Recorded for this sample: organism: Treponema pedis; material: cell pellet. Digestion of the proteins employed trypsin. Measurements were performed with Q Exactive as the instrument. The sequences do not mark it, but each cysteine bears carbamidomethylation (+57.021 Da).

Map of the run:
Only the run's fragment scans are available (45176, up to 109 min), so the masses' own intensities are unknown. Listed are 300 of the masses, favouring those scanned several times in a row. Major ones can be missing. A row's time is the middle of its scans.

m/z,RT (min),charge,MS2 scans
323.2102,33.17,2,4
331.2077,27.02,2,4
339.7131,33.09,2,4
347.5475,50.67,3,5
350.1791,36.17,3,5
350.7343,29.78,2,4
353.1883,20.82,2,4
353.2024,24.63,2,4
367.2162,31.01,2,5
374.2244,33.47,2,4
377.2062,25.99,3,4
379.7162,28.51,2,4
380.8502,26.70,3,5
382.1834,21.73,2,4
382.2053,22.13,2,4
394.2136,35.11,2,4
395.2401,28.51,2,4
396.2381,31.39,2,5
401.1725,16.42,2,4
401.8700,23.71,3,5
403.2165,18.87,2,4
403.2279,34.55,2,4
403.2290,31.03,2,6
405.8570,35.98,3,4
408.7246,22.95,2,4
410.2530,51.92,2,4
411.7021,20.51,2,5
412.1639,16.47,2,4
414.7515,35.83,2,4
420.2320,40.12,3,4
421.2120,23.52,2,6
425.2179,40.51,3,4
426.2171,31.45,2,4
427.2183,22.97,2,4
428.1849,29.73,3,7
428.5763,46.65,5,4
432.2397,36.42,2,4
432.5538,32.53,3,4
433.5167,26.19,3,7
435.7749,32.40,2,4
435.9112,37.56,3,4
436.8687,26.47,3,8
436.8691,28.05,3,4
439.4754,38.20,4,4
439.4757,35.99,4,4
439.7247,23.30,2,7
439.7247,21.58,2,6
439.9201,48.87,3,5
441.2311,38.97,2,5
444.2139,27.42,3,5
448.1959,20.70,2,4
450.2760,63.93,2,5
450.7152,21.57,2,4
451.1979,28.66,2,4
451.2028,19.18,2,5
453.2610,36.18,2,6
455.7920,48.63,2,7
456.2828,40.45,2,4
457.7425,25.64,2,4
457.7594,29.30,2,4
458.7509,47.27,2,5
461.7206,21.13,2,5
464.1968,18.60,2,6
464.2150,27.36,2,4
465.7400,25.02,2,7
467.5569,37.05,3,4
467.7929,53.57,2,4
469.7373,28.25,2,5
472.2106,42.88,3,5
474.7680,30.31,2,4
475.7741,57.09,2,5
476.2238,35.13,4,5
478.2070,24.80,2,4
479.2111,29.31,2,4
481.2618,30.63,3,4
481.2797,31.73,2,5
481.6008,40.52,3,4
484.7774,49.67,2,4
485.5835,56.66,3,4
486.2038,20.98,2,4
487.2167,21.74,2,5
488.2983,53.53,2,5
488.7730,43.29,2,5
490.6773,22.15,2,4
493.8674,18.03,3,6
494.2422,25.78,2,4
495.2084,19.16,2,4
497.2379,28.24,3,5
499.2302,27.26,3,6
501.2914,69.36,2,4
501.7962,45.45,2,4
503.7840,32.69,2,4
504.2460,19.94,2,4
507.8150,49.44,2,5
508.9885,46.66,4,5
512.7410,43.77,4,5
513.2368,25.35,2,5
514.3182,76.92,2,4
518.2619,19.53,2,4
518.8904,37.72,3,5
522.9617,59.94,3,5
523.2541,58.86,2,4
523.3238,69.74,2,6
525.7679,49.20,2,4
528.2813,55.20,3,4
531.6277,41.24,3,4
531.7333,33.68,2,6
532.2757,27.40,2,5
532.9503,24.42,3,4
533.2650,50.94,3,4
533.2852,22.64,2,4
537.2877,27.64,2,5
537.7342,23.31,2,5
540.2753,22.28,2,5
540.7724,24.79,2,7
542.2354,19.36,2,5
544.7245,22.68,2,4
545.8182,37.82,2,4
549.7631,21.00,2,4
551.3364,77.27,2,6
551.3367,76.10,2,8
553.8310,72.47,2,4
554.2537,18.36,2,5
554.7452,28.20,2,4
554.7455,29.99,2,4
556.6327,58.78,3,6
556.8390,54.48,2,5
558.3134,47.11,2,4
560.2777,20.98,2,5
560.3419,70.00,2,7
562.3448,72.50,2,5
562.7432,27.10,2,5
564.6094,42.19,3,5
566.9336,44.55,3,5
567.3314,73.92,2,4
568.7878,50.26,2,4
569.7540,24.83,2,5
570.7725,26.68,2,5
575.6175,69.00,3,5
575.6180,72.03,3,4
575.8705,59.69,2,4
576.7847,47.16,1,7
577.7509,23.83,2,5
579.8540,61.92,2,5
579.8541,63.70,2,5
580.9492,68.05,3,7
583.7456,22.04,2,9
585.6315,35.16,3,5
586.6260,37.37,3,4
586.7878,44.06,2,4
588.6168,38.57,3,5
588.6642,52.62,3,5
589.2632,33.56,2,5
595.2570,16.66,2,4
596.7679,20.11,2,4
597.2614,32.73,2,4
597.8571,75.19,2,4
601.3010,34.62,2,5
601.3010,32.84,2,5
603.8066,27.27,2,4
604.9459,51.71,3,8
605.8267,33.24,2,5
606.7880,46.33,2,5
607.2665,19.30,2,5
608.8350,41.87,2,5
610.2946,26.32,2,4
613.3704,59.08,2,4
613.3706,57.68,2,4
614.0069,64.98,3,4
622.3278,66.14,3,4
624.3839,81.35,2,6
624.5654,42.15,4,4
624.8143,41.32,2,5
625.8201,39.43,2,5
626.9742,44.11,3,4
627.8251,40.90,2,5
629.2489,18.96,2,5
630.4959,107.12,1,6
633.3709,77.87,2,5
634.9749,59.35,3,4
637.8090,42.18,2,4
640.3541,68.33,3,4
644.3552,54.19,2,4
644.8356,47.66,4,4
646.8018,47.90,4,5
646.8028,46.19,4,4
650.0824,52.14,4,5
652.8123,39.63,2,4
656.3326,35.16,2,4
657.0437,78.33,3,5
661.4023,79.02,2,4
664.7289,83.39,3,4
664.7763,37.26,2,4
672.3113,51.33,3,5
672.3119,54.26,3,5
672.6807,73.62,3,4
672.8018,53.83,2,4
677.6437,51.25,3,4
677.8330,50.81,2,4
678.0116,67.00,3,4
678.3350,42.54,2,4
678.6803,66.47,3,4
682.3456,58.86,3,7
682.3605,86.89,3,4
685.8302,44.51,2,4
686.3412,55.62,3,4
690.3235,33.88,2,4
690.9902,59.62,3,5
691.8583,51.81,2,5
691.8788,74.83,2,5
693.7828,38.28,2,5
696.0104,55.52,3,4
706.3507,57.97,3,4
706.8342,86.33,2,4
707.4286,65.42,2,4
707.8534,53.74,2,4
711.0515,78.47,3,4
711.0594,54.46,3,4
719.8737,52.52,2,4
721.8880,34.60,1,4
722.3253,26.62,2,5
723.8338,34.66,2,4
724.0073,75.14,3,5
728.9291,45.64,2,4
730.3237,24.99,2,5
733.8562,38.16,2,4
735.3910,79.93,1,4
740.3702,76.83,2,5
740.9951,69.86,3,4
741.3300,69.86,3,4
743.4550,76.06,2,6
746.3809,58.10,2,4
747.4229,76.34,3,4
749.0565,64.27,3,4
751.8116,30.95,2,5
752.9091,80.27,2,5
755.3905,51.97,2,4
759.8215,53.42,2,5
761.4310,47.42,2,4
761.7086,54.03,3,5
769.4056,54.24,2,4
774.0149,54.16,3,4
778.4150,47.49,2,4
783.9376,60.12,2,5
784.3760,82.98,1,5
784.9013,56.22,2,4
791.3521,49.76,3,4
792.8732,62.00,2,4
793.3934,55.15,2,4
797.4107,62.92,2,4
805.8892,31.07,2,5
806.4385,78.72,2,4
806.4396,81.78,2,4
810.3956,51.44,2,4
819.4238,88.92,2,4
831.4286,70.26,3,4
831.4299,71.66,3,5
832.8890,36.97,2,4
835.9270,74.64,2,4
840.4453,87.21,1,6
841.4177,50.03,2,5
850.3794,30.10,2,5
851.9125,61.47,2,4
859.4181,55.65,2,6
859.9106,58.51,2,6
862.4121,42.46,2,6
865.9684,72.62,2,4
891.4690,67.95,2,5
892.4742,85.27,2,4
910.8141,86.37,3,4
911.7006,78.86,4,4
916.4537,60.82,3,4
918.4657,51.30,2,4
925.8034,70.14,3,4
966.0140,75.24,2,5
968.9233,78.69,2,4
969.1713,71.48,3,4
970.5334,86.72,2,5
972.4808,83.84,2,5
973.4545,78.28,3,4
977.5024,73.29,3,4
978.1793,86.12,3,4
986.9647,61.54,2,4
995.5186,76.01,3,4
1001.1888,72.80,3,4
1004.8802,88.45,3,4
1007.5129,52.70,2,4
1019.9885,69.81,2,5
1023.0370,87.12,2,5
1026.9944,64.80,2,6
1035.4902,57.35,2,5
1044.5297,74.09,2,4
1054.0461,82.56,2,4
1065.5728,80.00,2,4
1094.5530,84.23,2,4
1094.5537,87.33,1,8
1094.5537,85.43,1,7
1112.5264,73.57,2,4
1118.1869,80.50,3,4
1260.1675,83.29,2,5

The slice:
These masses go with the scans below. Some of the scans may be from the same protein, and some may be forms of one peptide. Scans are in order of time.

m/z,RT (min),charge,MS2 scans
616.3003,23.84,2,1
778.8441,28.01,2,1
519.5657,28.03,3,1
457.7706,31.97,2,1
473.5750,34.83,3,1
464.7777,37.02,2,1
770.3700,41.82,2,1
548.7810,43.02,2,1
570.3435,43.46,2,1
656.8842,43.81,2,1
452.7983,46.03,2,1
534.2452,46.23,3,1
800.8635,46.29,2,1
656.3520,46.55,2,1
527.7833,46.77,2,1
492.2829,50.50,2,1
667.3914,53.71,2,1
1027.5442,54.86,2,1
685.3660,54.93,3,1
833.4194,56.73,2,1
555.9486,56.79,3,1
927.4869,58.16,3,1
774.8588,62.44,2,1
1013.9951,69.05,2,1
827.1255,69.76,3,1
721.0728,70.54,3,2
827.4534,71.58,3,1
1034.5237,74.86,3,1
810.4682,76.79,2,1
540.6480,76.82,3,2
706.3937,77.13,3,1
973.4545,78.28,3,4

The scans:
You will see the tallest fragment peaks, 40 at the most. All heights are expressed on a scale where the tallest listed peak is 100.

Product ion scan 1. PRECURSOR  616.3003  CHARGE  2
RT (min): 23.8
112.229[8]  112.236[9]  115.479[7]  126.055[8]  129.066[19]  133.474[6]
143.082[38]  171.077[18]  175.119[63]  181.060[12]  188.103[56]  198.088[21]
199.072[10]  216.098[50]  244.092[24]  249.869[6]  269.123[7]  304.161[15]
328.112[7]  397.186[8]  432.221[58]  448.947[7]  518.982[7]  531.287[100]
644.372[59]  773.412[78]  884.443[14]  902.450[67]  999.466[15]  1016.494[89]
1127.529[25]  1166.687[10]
Candidate: NTNEELVQER
ID confidence: 99%
Close rivals: none close
Protein: Cyclic nucleotide binding protein (TPE_1935, S6A8T9, Treponema pedis)
Fragment assignments: 175.12 [y1], 188.10 [a2], 198.09 [b2-18], 199.07 [b2-17], 216.10 [b2], 244.09 [internal-NE], 304.16 [y2], 432.22 [y3], 531.29 [y4], 644.37 [y5], 773.41 [y6], 884.44 [y7-18], 902.45 [y7], 999.47 [y8-17], 1016.49 [y8]

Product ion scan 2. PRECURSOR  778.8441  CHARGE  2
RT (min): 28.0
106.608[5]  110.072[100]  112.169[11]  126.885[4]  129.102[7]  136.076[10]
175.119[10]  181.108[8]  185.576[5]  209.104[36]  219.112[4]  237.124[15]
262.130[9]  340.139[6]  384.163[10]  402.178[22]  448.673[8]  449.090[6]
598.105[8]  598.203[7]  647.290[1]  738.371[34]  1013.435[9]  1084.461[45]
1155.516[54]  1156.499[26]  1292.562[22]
Candidate: TYHAACDSIAYER
ID confidence: 99%
Close rivals: none close
Protein: Aminotransferase (TPE_1960, S6A8U4, Treponema pedis)
Fragment assignments: 110.07 [imm(H)], 136.08 [imm(Y)], 175.12 [y1], 181.11 [internal-HA-28], 209.10 [internal-HA], 237.12 [a2], 384.16 [b3-18], 402.18 [b3], 738.37 [y6], 1013.44 [y8], 1084.46 [y9], 1155.52 [y10], 1292.56 [y11]

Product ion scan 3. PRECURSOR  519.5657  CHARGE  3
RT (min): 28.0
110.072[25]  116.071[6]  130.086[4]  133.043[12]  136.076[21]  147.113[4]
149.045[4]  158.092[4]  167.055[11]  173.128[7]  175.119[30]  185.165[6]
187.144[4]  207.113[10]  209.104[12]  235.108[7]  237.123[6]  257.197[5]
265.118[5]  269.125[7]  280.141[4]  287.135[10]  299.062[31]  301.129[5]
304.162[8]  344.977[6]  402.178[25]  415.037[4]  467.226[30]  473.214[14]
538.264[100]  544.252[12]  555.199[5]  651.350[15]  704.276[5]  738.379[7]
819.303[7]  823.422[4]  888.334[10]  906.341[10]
The same neutral mass as scan 2, in a different charge state and at about the same time. Recurring here: scan 2's b3, y1 and y6.
Candidate: TYHAACDSIAYER
ID confidence: 99%
Close rivals: none close
Protein: Aminotransferase (TPE_1960, S6A8U4, Treponema pedis)
Fragment assignments: 110.07 [imm(H)], 133.04 [imm(C(cam))], 136.08 [imm(Y)], 158.09 [y1-17], 175.12 [y1], 207.11 [internal-AY-28], 209.10 [internal-HA], 235.11 [internal-AY], 237.12 [a2], 265.12 [b2], 280.14 [internal-HAA], 287.14 [y2-17], 301.13 [internal-YH], 304.16 [y2], 402.18 [b3], 467.23 [y3], 473.21 [b4], 538.26 [y4], 544.25 [b5], 651.35 [y5], 704.28 [b6], 738.38 [y6], 819.30 [b7], 888.33 [b8-18], 906.34 [b8]

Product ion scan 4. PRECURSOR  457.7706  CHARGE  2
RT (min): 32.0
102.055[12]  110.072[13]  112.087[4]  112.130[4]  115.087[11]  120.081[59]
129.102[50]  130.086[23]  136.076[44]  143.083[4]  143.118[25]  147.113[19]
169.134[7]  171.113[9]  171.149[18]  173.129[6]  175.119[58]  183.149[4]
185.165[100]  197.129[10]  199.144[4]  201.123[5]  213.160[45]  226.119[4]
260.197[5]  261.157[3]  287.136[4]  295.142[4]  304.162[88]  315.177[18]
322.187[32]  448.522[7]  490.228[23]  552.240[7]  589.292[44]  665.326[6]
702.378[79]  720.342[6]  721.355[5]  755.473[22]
Candidate: LVIVADER
ID confidence: 90%
Close rivals: none close
Protein: Ribose-5-phosphate isomerase A (rpiA, S6A8V6, Treponema pedis)
Fragment assignments: 102.06 [imm(E)], 112.09 [imm(R-17)], 143.12 [internal-VA-28], 171.11 [internal-VA], 175.12 [y1], 185.17 [a2], 213.16 [b2], 287.14 [y2-17], 304.16 [y2], 490.23 [y4], 589.29 [y5], 702.38 [y6]

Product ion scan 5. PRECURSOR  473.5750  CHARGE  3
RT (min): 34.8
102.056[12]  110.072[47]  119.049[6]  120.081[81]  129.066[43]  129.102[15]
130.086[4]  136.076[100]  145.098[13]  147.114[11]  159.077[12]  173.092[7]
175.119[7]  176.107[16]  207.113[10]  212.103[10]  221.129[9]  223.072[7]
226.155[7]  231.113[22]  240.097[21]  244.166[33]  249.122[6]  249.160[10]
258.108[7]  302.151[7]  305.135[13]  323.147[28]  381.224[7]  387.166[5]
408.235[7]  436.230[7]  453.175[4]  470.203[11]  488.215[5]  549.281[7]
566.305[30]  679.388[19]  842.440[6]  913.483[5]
Candidate: EQFTAYINAHPK
ID confidence: 99%
Close rivals: none close
Protein: Cyclic nucleotide binding protein (TPE_1935, S6A8T9, Treponema pedis)
Fragment assignments: 102.06 [a1], 110.07 [imm(H)], 120.08 [imm(F)], 129.10 [y1-18], 130.09 [y1-17], 136.08 [imm(Y)], 145.10 [internal-TA-28], 147.11 [y1], 173.09 [internal-TA], 221.13 [internal-FT-28], 226.16 [y2-18], 231.11 [internal-FT-18], 240.10 [b2-18], 244.17 [y2], 249.12 [internal-FT], 258.11 [b2], 323.15 [internal-NAH], 381.22 [y3], 387.17 [b3-18], 436.23 [internal-INAH], 488.22 [b4-18], 549.28 [y5-17], 566.31 [y5], 679.39 [y6], 913.48 [y8]

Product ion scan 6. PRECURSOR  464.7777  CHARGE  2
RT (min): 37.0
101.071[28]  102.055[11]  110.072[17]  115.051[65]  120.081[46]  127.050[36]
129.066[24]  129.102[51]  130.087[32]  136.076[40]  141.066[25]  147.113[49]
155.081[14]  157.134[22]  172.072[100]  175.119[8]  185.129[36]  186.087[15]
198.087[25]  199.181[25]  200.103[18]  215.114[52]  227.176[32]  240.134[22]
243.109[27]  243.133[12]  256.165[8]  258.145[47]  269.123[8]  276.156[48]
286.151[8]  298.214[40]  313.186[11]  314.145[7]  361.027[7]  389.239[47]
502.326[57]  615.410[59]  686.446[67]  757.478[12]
Candidate: GGGAALLLEK
ID confidence: 99%
Close rivals: none close
Protein: Ribose-5-phosphate isomerase A (rpiA, S6A8V6, Treponema pedis)
Fragment assignments: 101.07 [internal-GA-28], 102.06 [imm(E)], 115.05 [b2], 129.07 [internal-GA], 129.10 [y1-18], 130.09 [y1-17], 147.11 [y1], 157.13 [internal-AL-28], 172.07 [b3], 185.13 [internal-AL], 186.09 [internal-GGA], 199.18 [internal-LL-28], 200.10 [internal-GAA], 215.11 [a4], 227.18 [internal-LL], 243.11 [b4], 243.13 [internal-LE], 256.17 [internal-AAL], 258.15 [y2-18], 276.16 [y2], 286.15 [a5], 298.21 [internal-ALL], 313.19 [internal-GAAL], 314.15 [b5], 389.24 [y3], 502.33 [y4], 615.41 [y5], 686.45 [y6], 757.48 [y7]

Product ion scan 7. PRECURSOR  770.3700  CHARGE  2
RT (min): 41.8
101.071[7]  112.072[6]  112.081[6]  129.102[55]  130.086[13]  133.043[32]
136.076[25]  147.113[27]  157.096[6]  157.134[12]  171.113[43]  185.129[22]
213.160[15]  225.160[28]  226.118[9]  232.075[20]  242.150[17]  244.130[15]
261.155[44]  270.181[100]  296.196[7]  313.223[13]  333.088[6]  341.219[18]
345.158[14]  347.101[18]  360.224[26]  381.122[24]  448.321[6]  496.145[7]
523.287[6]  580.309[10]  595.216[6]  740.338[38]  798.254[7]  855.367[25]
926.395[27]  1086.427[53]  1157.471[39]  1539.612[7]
Candidate: LGVLACADCGYVNK
ID confidence: 99%
Close rivals: none close
Protein: Aminotransferase (TPE_1960, S6A8U4, Treponema pedis)
Fragment assignments: 129.10 [y1-18], 130.09 [y1-17], 133.04 [imm(C(cam))], 136.08 [imm(Y)], 147.11 [y1], 157.10 [internal-GV], 157.13 [internal-LA-28], 171.11 [b2], 185.13 [internal-LA], 213.16 [internal-VL], 232.08 [internal-AC], 244.13 [y2-17], 261.16 [y2], 270.18 [b3], 333.09 [internal-DCG], 341.22 [internal-GVLA], 345.16 [internal-LAC], 347.10 [internal-CAD], 360.22 [y3], 381.12 [internal-CGY], 523.29 [y4], 580.31 [y5], 740.34 [y6], 855.37 [y7], 926.40 [y8], 1086.43 [y9], 1157.47 [y10]

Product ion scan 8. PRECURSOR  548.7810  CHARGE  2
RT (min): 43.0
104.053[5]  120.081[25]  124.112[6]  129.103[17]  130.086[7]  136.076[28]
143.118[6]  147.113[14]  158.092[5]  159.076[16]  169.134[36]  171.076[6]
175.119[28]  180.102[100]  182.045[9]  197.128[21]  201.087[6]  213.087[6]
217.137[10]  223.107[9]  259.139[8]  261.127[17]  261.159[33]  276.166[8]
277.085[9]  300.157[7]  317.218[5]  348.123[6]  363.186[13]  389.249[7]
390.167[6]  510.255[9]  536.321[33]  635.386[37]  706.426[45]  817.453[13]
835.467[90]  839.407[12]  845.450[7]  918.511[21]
Candidate: SAVDTLFSEK
ID confidence: 90%
Close rivals: none close
Protein: Ribose-5-phosphate isomerase A (rpiA, S6A8V6, Treponema pedis)
Fragment assignments: 120.08 [imm(F)], 129.10 [y1-18], 130.09 [y1-17], 147.11 [y1], 159.08 [b2], 363.19 [y3], 510.26 [y4], 839.41 [y7]
Apparently also in the isolation window: LM[Oxidation]EAVFLTR/2 at m/z 548.30, with 175.12 [y1], 261.13 [b2], 276.17 [y2], 389.25 [y3], 390.17 [b3], 536.32 [y4], 635.39 [y5], 706.43 [y6], 835.47 [y7]

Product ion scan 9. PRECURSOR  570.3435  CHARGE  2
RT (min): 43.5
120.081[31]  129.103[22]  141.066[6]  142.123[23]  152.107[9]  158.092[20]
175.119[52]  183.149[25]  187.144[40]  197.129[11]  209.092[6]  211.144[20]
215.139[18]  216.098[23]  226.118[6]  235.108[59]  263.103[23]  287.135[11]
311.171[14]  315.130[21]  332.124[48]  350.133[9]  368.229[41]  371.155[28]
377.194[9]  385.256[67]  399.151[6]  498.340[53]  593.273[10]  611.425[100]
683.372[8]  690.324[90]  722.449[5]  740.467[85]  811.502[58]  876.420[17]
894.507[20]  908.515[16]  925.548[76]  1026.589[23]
Candidate: LTNAEIIPIR
ID confidence: 99%
Close rivals: none close
Protein: Aminotransferase (TPE_1960, S6A8U4, Treponema pedis)
Fragment assignments: 158.09 [y1-17], 175.12 [y1], 183.15 [internal-IP-28], 187.14 [a2], 197.13 [b2-18], 211.14 [internal-IP], 215.14 [b2], 216.10 [internal-TN], 287.14 [internal-TNA], 311.17 [b3-18], 315.13 [internal-NAE], 368.23 [y3-17], 385.26 [y3], 498.34 [y4], 611.43 [y5], 722.45 [y6-18], 740.47 [y6], 811.50 [y7], 908.52 [y8-17], 925.55 [y8], 1026.59 [y9]
Apparently also in the isolation window: DFSVPSEMAR/2 at m/z 569.76, with 263.10 [b2], 350.13 [b3], 377.19 [y3], 593.27 [y5], 690.32 [y6], 876.42 [y8]

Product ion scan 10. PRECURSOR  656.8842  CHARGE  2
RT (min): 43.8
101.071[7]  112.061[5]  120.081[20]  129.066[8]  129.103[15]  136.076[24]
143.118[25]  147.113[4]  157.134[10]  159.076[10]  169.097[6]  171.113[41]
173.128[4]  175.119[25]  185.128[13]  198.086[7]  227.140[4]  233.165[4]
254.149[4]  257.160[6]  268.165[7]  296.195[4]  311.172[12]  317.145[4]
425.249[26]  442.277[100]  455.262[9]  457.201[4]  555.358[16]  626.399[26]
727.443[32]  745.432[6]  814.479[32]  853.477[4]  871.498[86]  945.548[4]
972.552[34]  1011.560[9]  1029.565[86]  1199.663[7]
Candidate: IGLGTGSTAIPAVR
ID confidence: 99%
Close rivals: none close
Protein: Ribose-5-phosphate isomerase A (rpiA, S6A8V6, Treponema pedis)
Fragment assignments: 143.12 [a2], 157.13 [internal-AI-28], 159.08 [internal-GT], 169.10 [internal-PA], 171.11 [b2], 175.12 [y1], 185.13 [internal-AI], 257.16 [y2-17], 268.17 [internal-PAV], 317.15 [internal-GSTA], 425.25 [y4-17], 442.28 [y4], 555.36 [y5], 626.40 [y6], 727.44 [y7], 814.48 [y8], 853.48 [b10-18], 871.50 [b10], 972.55 [y10], 1011.56 [y11-18], 1029.57 [y11], 1199.66 [y13]

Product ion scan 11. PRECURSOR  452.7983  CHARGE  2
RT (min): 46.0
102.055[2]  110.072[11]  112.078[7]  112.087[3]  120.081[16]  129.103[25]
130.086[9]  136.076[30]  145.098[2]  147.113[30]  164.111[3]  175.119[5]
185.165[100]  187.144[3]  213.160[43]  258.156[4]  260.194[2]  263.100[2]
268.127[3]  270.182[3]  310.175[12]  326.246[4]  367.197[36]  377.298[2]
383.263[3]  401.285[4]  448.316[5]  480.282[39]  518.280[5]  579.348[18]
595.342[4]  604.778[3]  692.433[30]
Candidate: LVIVIGYK
ID confidence: 99%
Close rivals: none close
Protein: Aminotransferase (TPE_1960, S6A8U4, Treponema pedis)
Fragment assignments: 129.10 [y1-18], 130.09 [y1-17], 136.08 [imm(Y)], 147.11 [y1], 185.17 [a2], 213.16 [b2], 270.18 [internal-VIG], 310.18 [y2], 326.25 [b3], 367.20 [y3], 383.26 [internal-IVIG], 480.28 [y4], 579.35 [y5], 692.43 [y6]

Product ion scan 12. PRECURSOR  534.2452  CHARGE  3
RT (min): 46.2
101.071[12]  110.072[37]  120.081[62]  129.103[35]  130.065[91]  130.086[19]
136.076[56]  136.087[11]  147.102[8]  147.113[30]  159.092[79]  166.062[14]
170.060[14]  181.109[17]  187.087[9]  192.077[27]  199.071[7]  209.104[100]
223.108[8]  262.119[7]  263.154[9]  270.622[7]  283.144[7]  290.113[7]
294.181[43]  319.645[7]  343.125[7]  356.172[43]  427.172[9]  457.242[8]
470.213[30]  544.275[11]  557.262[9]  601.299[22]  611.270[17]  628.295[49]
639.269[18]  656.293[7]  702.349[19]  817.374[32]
Candidate: AHFNWQDTGSYFK
ID confidence: 99%
Close rivals: none close
Protein: Aminotransferase (TPE_1960, S6A8U4, Treponema pedis)
Fragment assignments: 101.07 [imm(Q)], 110.07 [imm(H)], 120.08 [imm(F)], 129.10 [y1-18], 130.09 [y1-17], 136.08 [imm(Y)], 147.11 [y1], 159.09 [imm(W)], 181.11 [a2], 209.10 [b2], 262.12 [internal-FN], 294.18 [y2], 319.65 [b5-18^2], 356.17 [b3], 457.24 [y3], 470.21 [b4], 544.28 [y4], 601.30 [y5], 628.30 [a5], 639.27 [b5-17], 656.29 [b5], 702.35 [y6], 817.37 [y7]

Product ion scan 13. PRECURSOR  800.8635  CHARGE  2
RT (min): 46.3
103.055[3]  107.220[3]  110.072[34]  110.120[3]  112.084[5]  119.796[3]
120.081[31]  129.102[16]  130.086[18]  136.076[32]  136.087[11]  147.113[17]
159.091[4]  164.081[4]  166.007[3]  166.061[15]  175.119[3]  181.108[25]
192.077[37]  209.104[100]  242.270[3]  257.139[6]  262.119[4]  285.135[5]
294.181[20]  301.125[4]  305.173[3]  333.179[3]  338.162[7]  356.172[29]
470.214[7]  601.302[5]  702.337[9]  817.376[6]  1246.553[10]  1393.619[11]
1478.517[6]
Same neutral mass as scan 12, in a different charge state and at about the same time. The peaks in common include that scan's b2, b3, b4, y1, y2, y5, y6 and y7.
Candidate: AHFNWQDTGSYFK
ID confidence: 99%
Close rivals: none close
Protein: Aminotransferase (TPE_1960, S6A8U4, Treponema pedis)
Fragment assignments: 110.07 [imm(H)], 120.08 [imm(F)], 129.10 [y1-18], 130.09 [y1-17], 136.08 [imm(Y)], 147.11 [y1], 159.09 [imm(W)], 181.11 [a2], 209.10 [b2], 257.14 [internal-HF-28], 262.12 [internal-FN], 285.14 [internal-HF], 294.18 [y2], 338.16 [b3-18], 356.17 [b3], 470.21 [b4], 601.30 [y5], 702.34 [y6], 817.38 [y7]

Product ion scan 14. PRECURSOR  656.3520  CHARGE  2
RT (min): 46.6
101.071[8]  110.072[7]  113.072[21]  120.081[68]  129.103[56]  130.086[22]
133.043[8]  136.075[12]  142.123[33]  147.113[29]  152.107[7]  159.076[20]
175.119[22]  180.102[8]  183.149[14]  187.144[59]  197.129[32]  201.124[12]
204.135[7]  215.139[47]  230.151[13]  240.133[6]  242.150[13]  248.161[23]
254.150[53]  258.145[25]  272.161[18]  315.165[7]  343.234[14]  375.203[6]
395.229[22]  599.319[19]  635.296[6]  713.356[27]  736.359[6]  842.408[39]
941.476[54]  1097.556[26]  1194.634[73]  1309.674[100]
Candidate: ITGVVENGFFTK
ID confidence: 99%
Close rivals: none close
Protein: Ribose-5-phosphate isomerase A (rpiA, S6A8V6, Treponema pedis)
Fragment assignments: 120.08 [imm(F)], 129.10 [y1-18], 130.09 [y1-17], 147.11 [y1], 159.08 [internal-TG], 187.14 [a2], 197.13 [b2-18], 215.14 [b2], 230.15 [y2-18], 240.13 [internal-TGV-18], 248.16 [y2], 254.15 [b3-18], 258.15 [internal-TGV], 272.16 [b3], 395.23 [y3], 599.32 [y5], 713.36 [y6], 842.41 [y7], 941.48 [y8], 1097.56 [y10]

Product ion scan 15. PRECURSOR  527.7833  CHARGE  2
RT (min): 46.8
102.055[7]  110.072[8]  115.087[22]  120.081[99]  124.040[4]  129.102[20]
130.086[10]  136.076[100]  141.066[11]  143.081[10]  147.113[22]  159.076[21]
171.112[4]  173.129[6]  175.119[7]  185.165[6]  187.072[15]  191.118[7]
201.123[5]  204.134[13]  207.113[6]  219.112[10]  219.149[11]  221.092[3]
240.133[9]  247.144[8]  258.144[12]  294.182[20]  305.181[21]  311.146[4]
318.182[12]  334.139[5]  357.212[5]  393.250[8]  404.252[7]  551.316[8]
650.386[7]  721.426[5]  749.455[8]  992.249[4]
Candidate: GEFAVFVTGK
ID confidence: 99%
Close rivals: none close
Protein: Ribosomal RNA small subunit methyltransferase I (rsmI, S5ZL74, Treponema pedis)
Fragment assignments: 102.06 [imm(E)], 120.08 [imm(F)], 129.10 [y1-18], 130.09 [y1-17], 147.11 [y1], 159.08 [a2], 171.11 [internal-AV], 173.13 [internal-VT-28], 187.07 [b2], 191.12 [internal-FA-28], 201.12 [internal-VT], 204.13 [y2], 219.11 [internal-FA], 219.15 [internal-VF-28], 240.13 [internal-VTG-18], 247.14 [internal-VF], 258.14 [internal-VTG], 305.18 [y3], 318.18 [internal-FAV], 334.14 [b3], 404.25 [y4], 551.32 [y5], 650.39 [y6], 721.43 [y7]

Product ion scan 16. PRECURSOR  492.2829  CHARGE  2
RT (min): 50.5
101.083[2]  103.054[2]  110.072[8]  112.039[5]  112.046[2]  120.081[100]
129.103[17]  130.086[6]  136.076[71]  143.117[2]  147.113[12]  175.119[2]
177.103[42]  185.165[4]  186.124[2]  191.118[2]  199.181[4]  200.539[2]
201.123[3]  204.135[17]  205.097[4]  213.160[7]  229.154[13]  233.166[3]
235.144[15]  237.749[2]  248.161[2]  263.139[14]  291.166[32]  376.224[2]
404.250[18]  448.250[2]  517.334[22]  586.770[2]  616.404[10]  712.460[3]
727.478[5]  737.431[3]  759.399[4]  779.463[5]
Candidate: GFYVLLSGK
ID confidence: 99%
Close rivals: none close
Protein: Cyclic nucleotide binding protein (TPE_1935, S6A8T9, Treponema pedis)
Fragment assignments: 120.08 [imm(F)], 129.10 [y1-18], 130.09 [y1-17], 136.08 [imm(Y)], 147.11 [y1], 177.10 [a2], 185.17 [internal-VL-28], 186.12 [y2-18], 201.12 [internal-LS], 204.14 [y2], 205.10 [b2], 213.16 [internal-VL], 235.14 [internal-YV-28], 263.14 [internal-YV], 291.17 [y3], 376.22 [internal-YVL], 404.25 [y4], 517.33 [y5], 616.40 [y6], 779.46 [y7]

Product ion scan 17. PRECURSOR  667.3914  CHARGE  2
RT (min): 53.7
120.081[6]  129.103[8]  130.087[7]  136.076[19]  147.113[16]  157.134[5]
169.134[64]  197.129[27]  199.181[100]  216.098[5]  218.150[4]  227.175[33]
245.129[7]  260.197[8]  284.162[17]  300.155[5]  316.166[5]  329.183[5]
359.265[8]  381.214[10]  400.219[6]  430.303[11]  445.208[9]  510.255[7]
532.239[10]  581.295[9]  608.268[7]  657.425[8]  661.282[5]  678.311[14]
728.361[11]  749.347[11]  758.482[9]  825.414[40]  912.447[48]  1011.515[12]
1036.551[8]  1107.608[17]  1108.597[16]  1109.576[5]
Candidate: ILADYTNLAVIK
ID confidence: 99%
Close rivals: none close
Protein: Aminotransferase (TPE_1960, S6A8U4, Treponema pedis)
Fragment assignments: 129.10 [y1-18], 130.09 [y1-17], 136.08 [imm(Y)], 147.11 [y1], 199.18 [a2], 227.18 [b2], 260.20 [y2], 300.16 [internal-LAD], 329.18 [internal-TNL], 359.27 [y3], 400.22 [internal-TNLA], 430.30 [y4], 657.43 [y6], 758.48 [y7], 1107.61 [y10]

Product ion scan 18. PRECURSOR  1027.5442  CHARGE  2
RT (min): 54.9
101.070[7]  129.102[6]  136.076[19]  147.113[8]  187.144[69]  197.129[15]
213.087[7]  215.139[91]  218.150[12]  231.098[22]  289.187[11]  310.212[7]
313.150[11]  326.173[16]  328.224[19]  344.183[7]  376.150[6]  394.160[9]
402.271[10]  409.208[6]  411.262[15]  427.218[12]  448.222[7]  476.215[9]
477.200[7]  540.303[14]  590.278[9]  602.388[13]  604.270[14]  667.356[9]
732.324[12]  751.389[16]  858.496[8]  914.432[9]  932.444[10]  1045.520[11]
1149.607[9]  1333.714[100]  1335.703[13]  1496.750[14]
Candidate: TLLTEYPSGAYQQSLLAAK
ID confidence: 99%
Close rivals: none close
Protein: Aminotransferase (TPE_1960, S6A8U4, Treponema pedis)
Fragment assignments: 101.07 [imm(Q)], 129.10 [y1-18], 136.08 [imm(Y)], 147.11 [y1], 187.14 [a2], 197.13 [b2-18], 213.09 [internal-TE-18], 215.14 [b2], 218.15 [y2], 231.10 [internal-TE], 289.19 [y3], 310.21 [b3-18], 313.15 [internal-PSGA], 326.17 [internal-LTE-18], 328.22 [b3], 344.18 [internal-LTE], 376.15 [internal-TEY-18], 394.16 [internal-TEY], 402.27 [y4], 411.26 [b4-18], 476.22 [internal-PSGAY], 477.20 [internal-EYPS], 540.30 [b5-18], 602.39 [y6], 604.27 [internal-PSGAYQ], 667.36 [y13^2], 858.50 [y8], 1149.61 [y11], 1333.71 [y13], 1496.75 [y14]

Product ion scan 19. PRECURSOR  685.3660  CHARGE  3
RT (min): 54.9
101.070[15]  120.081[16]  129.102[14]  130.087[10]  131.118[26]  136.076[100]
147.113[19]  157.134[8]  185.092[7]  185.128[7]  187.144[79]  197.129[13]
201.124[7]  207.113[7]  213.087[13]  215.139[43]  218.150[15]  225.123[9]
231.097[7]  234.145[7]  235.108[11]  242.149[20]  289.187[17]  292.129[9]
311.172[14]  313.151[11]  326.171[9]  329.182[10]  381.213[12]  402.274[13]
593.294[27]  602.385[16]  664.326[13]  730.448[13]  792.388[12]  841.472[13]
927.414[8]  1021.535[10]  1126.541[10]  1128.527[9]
The same neutral mass as scan 18, at another charge and at about the same time. Recurring here: that scan's b2, y1, y2, y3, y4 and y6.
Candidate: TLLTEYPSGAYQQSLLAAK
ID confidence: 90%
Close rivals: none close
Protein: Aminotransferase (TPE_1960, S6A8U4, Treponema pedis)
Fragment assignments: 101.07 [imm(Q)], 129.10 [y1-18], 130.09 [y1-17], 136.08 [imm(Y)], 147.11 [y1], 157.13 [internal-LA-28], 185.09 [internal-PS], 185.13 [internal-LA], 187.14 [a2], 197.13 [b2-18], 201.12 [y2-17], 207.11 [internal-AY-28], 213.09 [internal-TE-18], 215.14 [b2], 218.15 [y2], 231.10 [internal-TE], 235.11 [internal-AY], 289.19 [y3], 292.13 [internal-YQ], 313.15 [internal-PSGA], 402.27 [y4], 602.39 [y6], 730.45 [y7], 841.47 [y8-17]
Apparently also in the isolation window: LQSLFDAPDFSK/2 at m/z 684.35, with 234.15 [y2], 242.15 [b2], 329.18 [b3], 381.21 [y3], 593.29 [y5], 1126.54 [y10]

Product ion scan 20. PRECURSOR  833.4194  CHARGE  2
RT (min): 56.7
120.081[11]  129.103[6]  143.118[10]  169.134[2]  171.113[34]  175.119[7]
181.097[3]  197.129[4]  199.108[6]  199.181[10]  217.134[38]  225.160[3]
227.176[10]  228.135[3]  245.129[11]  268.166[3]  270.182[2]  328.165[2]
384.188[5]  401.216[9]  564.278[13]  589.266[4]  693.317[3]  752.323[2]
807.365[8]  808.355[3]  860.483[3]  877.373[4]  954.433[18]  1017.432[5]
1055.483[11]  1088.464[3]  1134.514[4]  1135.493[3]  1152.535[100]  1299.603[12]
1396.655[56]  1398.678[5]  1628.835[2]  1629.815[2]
Candidate: VAVPFPTFNEYPER
ID confidence: 99%
Close rivals: none close
Protein: Aminotransferase (TPE_1960, S6A8U4, Treponema pedis)
Fragment assignments: 120.08 [imm(F)], 143.12 [a2], 169.13 [internal-VP-28], 171.11 [b2], 175.12 [y1], 181.10 [internal-PT-18], 197.13 [internal-VP], 199.11 [internal-PT], 217.13 [internal-PF-28], 245.13 [internal-PF], 268.17 [internal-AVP], 270.18 [b3], 384.19 [y3-17], 401.22 [y3], 564.28 [y4], 589.27 [internal-PTFNE], 693.32 [y5], 752.32 [internal-PTFNEY], 807.37 [y6], 954.43 [y7], 1055.48 [y8], 1134.51 [y9-18], 1152.54 [y9], 1299.60 [y10], 1396.66 [y11]

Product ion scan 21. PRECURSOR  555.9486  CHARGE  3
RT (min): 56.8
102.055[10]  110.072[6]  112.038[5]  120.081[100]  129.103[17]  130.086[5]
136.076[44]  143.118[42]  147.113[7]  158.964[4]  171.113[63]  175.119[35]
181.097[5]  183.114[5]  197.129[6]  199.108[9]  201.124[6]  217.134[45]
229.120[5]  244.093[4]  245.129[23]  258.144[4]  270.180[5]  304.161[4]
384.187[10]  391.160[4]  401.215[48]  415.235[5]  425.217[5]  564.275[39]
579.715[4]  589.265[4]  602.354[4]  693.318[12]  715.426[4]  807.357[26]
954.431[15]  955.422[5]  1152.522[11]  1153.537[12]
Same neutral mass as scan 20, at another charge and at about the same time. The peaks in common include that scan's b3, y1, y3, y4, y5, y6, y7 and y9.
Candidate: VAVPFPTFNEYPER
ID confidence: 99%
Close rivals: none close
Protein: Aminotransferase (TPE_1960, S6A8U4, Treponema pedis)
Fragment assignments: 102.06 [imm(E)], 120.08 [imm(F)], 136.08 [imm(Y)], 143.12 [a2], 171.11 [b2], 175.12 [y1], 181.10 [internal-PT-18], 197.13 [internal-VP], 199.11 [internal-PT], 217.13 [internal-PF-28], 244.09 [internal-NE], 245.13 [internal-PF], 270.18 [b3], 304.16 [y2], 384.19 [y3-17], 391.16 [internal-FNE], 401.22 [y3], 415.24 [internal-AVPF], 564.28 [y4], 693.32 [y5], 807.36 [y6], 954.43 [y7], 1152.52 [y9]

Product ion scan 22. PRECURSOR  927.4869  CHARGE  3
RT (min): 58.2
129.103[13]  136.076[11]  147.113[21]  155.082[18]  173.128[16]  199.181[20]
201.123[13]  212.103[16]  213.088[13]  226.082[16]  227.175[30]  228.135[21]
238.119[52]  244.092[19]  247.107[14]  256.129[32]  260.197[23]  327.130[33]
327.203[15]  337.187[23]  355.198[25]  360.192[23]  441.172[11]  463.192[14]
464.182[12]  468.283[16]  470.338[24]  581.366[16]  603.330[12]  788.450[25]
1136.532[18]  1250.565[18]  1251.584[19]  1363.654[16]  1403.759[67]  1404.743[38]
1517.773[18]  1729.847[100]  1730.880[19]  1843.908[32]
Candidate: ENPGTVILINPDNPSGNFLGKDEVLK
ID confidence: 90%
Close rivals: none close
Protein: Aminotransferase (TPE_1960, S6A8U4, Treponema pedis)
Fragment assignments: 129.10 [y1-18], 147.11 [y1], 226.08 [b2-18], 238.12 [internal-PGT-18], 244.09 [b2], 256.13 [internal-PGT], 260.20 [y2], 327.13 [internal-NPD], 355.20 [internal-PGTV], 441.17 [internal-NPDN], 468.28 [internal-PGTVI], 581.37 [internal-PGTVIL], 603.33 [y5], 788.45 [y7], 1403.76 [y13], 1517.77 [y14], 1729.85 [y16], 1843.91 [y17]

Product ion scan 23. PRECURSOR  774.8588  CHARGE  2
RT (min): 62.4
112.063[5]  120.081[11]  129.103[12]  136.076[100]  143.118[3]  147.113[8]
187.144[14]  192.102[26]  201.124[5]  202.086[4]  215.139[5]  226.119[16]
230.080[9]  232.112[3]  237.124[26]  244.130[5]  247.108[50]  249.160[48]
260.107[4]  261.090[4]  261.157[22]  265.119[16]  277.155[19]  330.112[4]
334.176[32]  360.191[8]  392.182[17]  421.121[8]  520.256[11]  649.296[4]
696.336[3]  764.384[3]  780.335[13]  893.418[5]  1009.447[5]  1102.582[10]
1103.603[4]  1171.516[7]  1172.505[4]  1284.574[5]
Candidate: YTLYDIMECVNK
ID confidence: 99%
Close rivals: none close
Protein: Aminotransferase (TPE_1960, S6A8U4, Treponema pedis)
Fragment assignments: 129.10 [y1-18], 136.08 [imm(Y)], 147.11 [y1], 187.14 [internal-TL-28], 215.14 [internal-TL], 232.11 [internal-CV-28], 237.12 [a2], 244.13 [y2-17], 247.11 [b2-18], 249.16 [internal-LY-28], 260.11 [internal-CV], 261.09 [internal-ME], 261.16 [y2], 265.12 [b2], 277.16 [internal-LY], 360.19 [b3-18], 392.18 [internal-LYD], 421.12 [internal-MEC], 520.26 [y4], 649.30 [y5], 780.34 [y6], 893.42 [y7], 1171.52 [y9], 1284.57 [y10]

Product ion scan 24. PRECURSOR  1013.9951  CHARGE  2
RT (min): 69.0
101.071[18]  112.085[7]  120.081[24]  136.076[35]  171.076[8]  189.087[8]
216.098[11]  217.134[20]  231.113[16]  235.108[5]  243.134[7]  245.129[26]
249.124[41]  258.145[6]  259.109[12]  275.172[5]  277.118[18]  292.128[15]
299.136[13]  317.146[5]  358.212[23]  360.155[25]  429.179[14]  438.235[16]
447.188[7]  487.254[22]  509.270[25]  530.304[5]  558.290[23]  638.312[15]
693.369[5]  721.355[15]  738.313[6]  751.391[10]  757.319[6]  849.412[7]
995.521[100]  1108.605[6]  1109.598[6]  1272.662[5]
Candidate: EFTSQYYIPFLEAYQK
ID confidence: 99%
Close rivals: none close
Protein: Aminotransferase (TPE_1960, S6A8U4, Treponema pedis)
Fragment assignments: 101.07 [imm(Q)], 120.08 [imm(F)], 136.08 [imm(Y)], 171.08 [internal-TS-18], 189.09 [internal-TS], 216.10 [internal-SQ], 217.13 [internal-PF-28], 235.11 [internal-AY], 243.13 [internal-LE], 245.13 [internal-PF], 249.12 [a2], 258.15 [y2-17], 259.11 [b2-18], 275.17 [y2], 277.12 [b2], 292.13 [internal-QY], 299.14 [internal-TSQ-18], 317.15 [internal-TSQ], 358.21 [internal-IPF], 360.16 [b3-18], 438.24 [y3], 447.19 [b4-18], 487.25 [internal-PFLE], 509.27 [y4], 558.29 [internal-PFLEA], 638.31 [y5], 721.36 [internal-PFLEAY], 738.31 [b6-18], 751.39 [y6], 995.52 [y8], 1108.61 [y9], 1109.60 [y9 iso1]

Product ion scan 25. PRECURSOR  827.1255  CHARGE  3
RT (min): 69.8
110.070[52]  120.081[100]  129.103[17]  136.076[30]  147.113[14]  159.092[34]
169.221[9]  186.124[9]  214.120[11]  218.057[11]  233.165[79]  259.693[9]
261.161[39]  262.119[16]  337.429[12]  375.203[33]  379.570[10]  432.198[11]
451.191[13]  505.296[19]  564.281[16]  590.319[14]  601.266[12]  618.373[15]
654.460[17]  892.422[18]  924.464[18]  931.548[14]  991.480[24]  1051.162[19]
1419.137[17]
Candidate: IFNVSPEHIIVGNGAAELISSLAK
ID confidence: 90%
Close rivals: none close
Protein: Aminotransferase (TPE_1960, S6A8U4, Treponema pedis)
Fragment assignments: 110.07 [imm(H)], 120.08 [imm(F)], 129.10 [y1-18], 147.11 [y1], 186.12 [internal-NV-28], 214.12 [internal-NV], 233.17 [a2], 261.16 [b2], 262.12 [internal-FN], 375.20 [b3], 451.19 [internal-SPEH], 505.30 [y5], 618.37 [y6], 924.46 [b8], 931.55 [y9]

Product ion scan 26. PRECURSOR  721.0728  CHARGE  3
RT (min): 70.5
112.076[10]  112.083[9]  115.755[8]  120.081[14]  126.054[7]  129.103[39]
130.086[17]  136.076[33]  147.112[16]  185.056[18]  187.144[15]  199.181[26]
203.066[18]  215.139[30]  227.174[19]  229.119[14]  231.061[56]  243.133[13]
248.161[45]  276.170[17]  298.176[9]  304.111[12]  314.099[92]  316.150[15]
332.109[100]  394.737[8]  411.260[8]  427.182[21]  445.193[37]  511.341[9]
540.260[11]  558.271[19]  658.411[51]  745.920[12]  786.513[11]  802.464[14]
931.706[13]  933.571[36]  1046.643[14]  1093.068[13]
Candidate: DDTLLLESDLIFKPSIITK
ID confidence: 99%
Close rivals: none close
Protein: Aminotransferase (TPE_1960, S6A8U4, Treponema pedis)
Fragment assignments: 120.08 [imm(F)], 129.10 [y1-18], 130.09 [y1-17], 147.11 [y1], 187.14 [internal-TL-28], 199.18 [internal-LL-28], 203.07 [a2], 215.14 [internal-TL], 227.17 [internal-LL], 229.12 [internal-DL], 231.06 [b2], 243.13 [internal-LE], 248.16 [y2], 276.17 [internal-FK], 298.18 [internal-PSI], 304.11 [a3], 314.10 [b3-18], 316.15 [internal-SDL], 332.11 [b3], 411.26 [internal-PSII], 427.18 [b4-18], 445.19 [b4], 540.26 [b5-18], 558.27 [b5], 658.41 [y6], 745.92 [y13^2], 786.51 [y7], 802.46 [y14^2], 933.57 [y8], 1046.64 [y9]

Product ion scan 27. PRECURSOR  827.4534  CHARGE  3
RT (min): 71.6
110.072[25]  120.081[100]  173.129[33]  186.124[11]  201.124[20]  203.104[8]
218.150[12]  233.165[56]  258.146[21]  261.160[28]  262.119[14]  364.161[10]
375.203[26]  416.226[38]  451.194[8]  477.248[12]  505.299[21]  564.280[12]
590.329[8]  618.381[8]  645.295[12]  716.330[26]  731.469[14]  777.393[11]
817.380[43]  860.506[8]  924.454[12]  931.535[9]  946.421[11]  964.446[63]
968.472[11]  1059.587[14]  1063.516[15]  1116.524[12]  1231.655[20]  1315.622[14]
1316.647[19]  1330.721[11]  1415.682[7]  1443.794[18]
Against scan 25, the neutral mass is about 0.98 Da heavier. Shared peaks include that scan's b2, b3, b8, y5, y6 and y9.
Candidate: IFNVSPEHIIVGN[Deamidated]GAAELISSLAK
ID confidence: 95%
Close rivals: none close
Protein: Aminotransferase (TPE_1960, S6A8U4, Treponema pedis)
Fragment assignments: 110.07 [imm(H)], 120.08 [imm(F)], 201.12 [y2-17], 218.15 [y2], 233.17 [a2], 261.16 [b2], 262.12 [internal-FN], 364.16 [internal-PEH], 375.20 [b3], 451.19 [internal-SPEH], 477.25 [internal-PEHI], 505.30 [y5], 590.33 [internal-PEHII], 618.38 [y6], 731.47 [y7], 860.51 [y8], 924.45 [b8], 931.54 [y9], 1059.59 [y11], 1231.66 [y13], 1330.72 [y14], 1443.79 [y15]

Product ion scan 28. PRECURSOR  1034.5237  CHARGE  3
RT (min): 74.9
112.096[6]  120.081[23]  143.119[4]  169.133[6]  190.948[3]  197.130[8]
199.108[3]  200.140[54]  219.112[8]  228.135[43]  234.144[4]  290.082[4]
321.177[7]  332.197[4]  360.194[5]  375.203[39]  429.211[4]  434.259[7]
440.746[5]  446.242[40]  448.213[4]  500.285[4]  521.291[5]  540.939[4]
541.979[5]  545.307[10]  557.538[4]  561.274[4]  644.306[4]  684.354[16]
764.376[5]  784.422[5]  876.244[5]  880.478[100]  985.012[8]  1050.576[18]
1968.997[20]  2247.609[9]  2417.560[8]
Candidate: NIFAVPTSFQTSIECENLGIPVYSLSSK
ID confidence: 90%
Close rivals: none close
Protein: Ribose-5-phosphate isomerase A (rpiA, S6A8V6, Treponema pedis)
Fragment assignments: 120.08 [imm(F)], 169.13 [internal-VP-28], 197.13 [internal-VP], 199.11 [internal-PT], 200.14 [a2], 219.11 [internal-FA], 228.14 [b2], 234.14 [y2], 290.08 [internal-EC], 321.18 [y3], 332.20 [internal-IFA], 360.19 [internal-PVY], 375.20 [b3], 429.21 [b4-17], 434.26 [y4], 440.75 [y8^2], 446.24 [b4], 521.29 [y5], 545.31 [b5], 684.35 [y6], 880.48 [y8], 1050.58 [y10]

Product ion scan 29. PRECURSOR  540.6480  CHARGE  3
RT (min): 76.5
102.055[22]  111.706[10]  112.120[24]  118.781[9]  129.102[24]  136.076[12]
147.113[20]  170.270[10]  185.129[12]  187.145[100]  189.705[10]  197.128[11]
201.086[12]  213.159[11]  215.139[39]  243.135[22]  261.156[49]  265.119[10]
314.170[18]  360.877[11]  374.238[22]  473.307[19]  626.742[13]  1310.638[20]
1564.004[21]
Candidate: TLIEYTIEALVLNK
ID confidence: 90%
Close rivals: none close
Protein: Aminotransferase (TPE_1960, S6A8U4, Treponema pedis)
Fragment assignments: 102.06 [imm(E)], 129.10 [y1-18], 136.08 [imm(Y)], 147.11 [y1], 185.13 [internal-AL], 187.15 [a2], 197.13 [b2-18], 201.09 [internal-EA], 213.16 [internal-LV], 215.14 [b2], 243.14 [internal-IE], 261.16 [y2], 265.12 [internal-YT], 314.17 [internal-IEA], 374.24 [y3], 473.31 [y4]

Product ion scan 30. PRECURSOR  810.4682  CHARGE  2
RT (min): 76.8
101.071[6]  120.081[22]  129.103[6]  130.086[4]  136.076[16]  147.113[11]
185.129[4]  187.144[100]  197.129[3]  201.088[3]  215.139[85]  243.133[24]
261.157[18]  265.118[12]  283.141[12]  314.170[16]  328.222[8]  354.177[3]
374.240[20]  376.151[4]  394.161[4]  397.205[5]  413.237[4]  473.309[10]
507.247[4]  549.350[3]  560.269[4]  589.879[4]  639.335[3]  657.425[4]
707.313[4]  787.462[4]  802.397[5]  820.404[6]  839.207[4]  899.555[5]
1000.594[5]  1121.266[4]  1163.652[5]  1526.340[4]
Same neutral mass as scan 29, in a different charge state and at about the same time. The peaks in common include that scan's b2, y1, y2, y3 and y4.
Candidate: TLIEYTIEALVLNK
ID confidence: 99%
Close rivals: none close
Protein: Aminotransferase (TPE_1960, S6A8U4, Treponema pedis)
Fragment assignments: 129.10 [y1-18], 130.09 [y1-17], 136.08 [imm(Y)], 147.11 [y1], 185.13 [internal-AL], 187.14 [a2], 197.13 [b2-18], 201.09 [internal-EA], 215.14 [b2], 243.13 [internal-IE], 261.16 [y2], 265.12 [internal-YT], 314.17 [internal-IEA], 328.22 [b3], 374.24 [y3], 376.15 [internal-EYT-18], 394.16 [internal-EYT], 413.24 [internal-EALV], 473.31 [y4], 507.25 [internal-IEYT], 657.43 [y6], 899.56 [y8], 1000.59 [y9], 1163.65 [y10]

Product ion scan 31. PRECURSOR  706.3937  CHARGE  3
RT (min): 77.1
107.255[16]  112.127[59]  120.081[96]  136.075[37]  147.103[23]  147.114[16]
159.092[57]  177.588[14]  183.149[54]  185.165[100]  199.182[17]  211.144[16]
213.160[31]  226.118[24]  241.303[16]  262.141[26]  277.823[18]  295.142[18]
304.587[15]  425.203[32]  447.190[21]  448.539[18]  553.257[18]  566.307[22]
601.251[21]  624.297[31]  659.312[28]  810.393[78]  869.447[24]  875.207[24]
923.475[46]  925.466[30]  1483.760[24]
Candidate: IVPIPGASAFGAIISVAGAYDK
ID confidence: 90%
Close rivals: none close
Protein: Ribosomal RNA small subunit methyltransferase I (rsmI, S5ZL74, Treponema pedis)
Fragment assignments: 120.08 [imm(F)], 136.08 [imm(Y)], 147.11 [y1], 183.15 [internal-PI-28], 185.17 [a2], 211.14 [internal-PI], 213.16 [b2], 226.12 [internal-PGA], 262.14 [y2], 425.20 [y3], 553.26 [y5], 624.30 [y6], 810.39 [y8], 923.48 [y9]

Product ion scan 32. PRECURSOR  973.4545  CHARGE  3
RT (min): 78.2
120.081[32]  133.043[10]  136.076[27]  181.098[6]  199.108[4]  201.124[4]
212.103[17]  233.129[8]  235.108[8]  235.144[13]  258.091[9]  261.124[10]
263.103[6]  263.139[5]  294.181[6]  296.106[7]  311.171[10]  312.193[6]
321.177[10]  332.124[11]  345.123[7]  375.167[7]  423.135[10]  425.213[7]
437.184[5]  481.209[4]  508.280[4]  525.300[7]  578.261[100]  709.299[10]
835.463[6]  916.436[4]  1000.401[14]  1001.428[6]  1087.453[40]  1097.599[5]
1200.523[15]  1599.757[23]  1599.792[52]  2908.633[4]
Candidate: DFCYLVNPYFPPENLVHEMTASFK
ID confidence: 50%
Close rivals: another sequence or form (50%)
Protein: Aminotransferase (TPE_1960, S6A8U4, Treponema pedis), if the peptide is right
Fragment assignments: 120.08 [imm(F)], 133.04 [imm(C(cam))], 136.08 [imm(Y)], 235.11 [a2], 263.10 [b2], 294.18 [y2], 311.17 [internal-VNP], 375.17 [internal-NPY], 423.14 [b3], 437.18 [internal-CYL], 1599.79 [y14]

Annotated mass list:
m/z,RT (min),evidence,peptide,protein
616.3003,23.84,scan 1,NTNEELVQER,Cyclic nucleotide binding protein (S6A8T9)
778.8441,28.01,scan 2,TYHAACDSIAYER,Aminotransferase (S6A8U4)
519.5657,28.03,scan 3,TYHAACDSIAYER,Aminotransferase (S6A8U4)
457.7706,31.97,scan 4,LVIVADER,rpiA
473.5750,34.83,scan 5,EQFTAYINAHPK,Cyclic nucleotide binding protein (S6A8T9)
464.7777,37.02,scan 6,GGGAALLLEK,rpiA
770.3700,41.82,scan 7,LGVLACADCGYVNK,Aminotransferase (S6A8U4)
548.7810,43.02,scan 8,SAVDTLFSEK,rpiA
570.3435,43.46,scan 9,LTNAEIIPIR,Aminotransferase (S6A8U4)
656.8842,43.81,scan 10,IGLGTGSTAIPAVR,rpiA
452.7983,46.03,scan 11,LVIVIGYK,Aminotransferase (S6A8U4)
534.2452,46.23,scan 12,AHFNWQDTGSYFK,Aminotransferase (S6A8U4)
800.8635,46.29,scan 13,AHFNWQDTGSYFK,Aminotransferase (S6A8U4)
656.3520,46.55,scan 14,ITGVVENGFFTK,rpiA
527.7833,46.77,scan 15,GEFAVFVTGK,rsmI
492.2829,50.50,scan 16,GFYVLLSGK,Cyclic nucleotide binding protein (S6A8T9)
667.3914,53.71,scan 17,ILADYTNLAVIK,Aminotransferase (S6A8U4)
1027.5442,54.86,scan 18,TLLTEYPSGAYQQSLLAAK,Aminotransferase (S6A8U4)
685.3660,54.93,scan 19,TLLTEYPSGAYQQSLLAAK,Aminotransferase (S6A8U4)
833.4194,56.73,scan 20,VAVPFPTFNEYPER,Aminotransferase (S6A8U4)
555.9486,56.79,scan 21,VAVPFPTFNEYPER,Aminotransferase (S6A8U4)
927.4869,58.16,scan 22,ENPGTVILINPDNPSGNFLGKDEVLK,Aminotransferase (S6A8U4)
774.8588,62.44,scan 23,YTLYDIMECVNK,Aminotransferase (S6A8U4)
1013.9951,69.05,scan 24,EFTSQYYIPFLEAYQK,Aminotransferase (S6A8U4)
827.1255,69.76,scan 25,IFNVSPEHIIVGNGAAELISSLAK,Aminotransferase (S6A8U4)
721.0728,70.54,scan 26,DDTLLLESDLIFKPSIITK,Aminotransferase (S6A8U4)
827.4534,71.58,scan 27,IFNVSPEHIIVGN[Deamidated]GAAELISSLAK,Aminotransferase (S6A8U4)
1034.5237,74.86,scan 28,NIFAVPTSFQTSIECENLGIPVYSLSSK,rpiA
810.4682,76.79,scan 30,TLIEYTIEALVLNK,Aminotransferase (S6A8U4)
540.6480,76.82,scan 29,TLIEYTIEALVLNK,Aminotransferase (S6A8U4)
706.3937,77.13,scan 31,IVPIPGASAFGAIISVAGAYDK,rsmI
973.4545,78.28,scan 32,DFCYLVNPYFPPENLVHEMTASFK (uncertain),"Aminotransferase (S6A8U4), if the peptide is right"

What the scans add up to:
- Scans 1, 5 and 16: 3 peptides of Cyclic nucleotide binding protein (TPE_1935, S6A8T9, Treponema pedis). These scans cover residues 56-64, 116-127 and 146-155 of its 187 residues.
- Scans 2, 3, 7, 9, 11, 12, 13, 17, 18, 19, 20, 21, 22, 23, 24, 25, 26, 27, 29 and 30: 14 peptides of Aminotransferase (TPE_1960, S6A8U4, Treponema pedis). These scans cover residues 51-64, 68-75, 124-142, 181-193, 203-218, 316-358, 364-387, 395-432, 467-478, 491-504 and 531-543 of its 633 residues. Scan 32 may belong here too.
- Scans 4, 6, 8, 10, 14 and 28: 6 peptides of Ribose-5-phosphate isomerase A (rpiA, S6A8V6, Treponema pedis). These scans cover residues 17-26, 34-47, 60-87, 112-121, 130-137 and 215-226 of its 243 residues.
- Scans 15 and 31: 2 peptides of Ribosomal RNA small subunit methyltransferase I (rsmI, S5ZL74, Treponema pedis). These scans cover residues 106-127 and 214-223 of its 228 residues.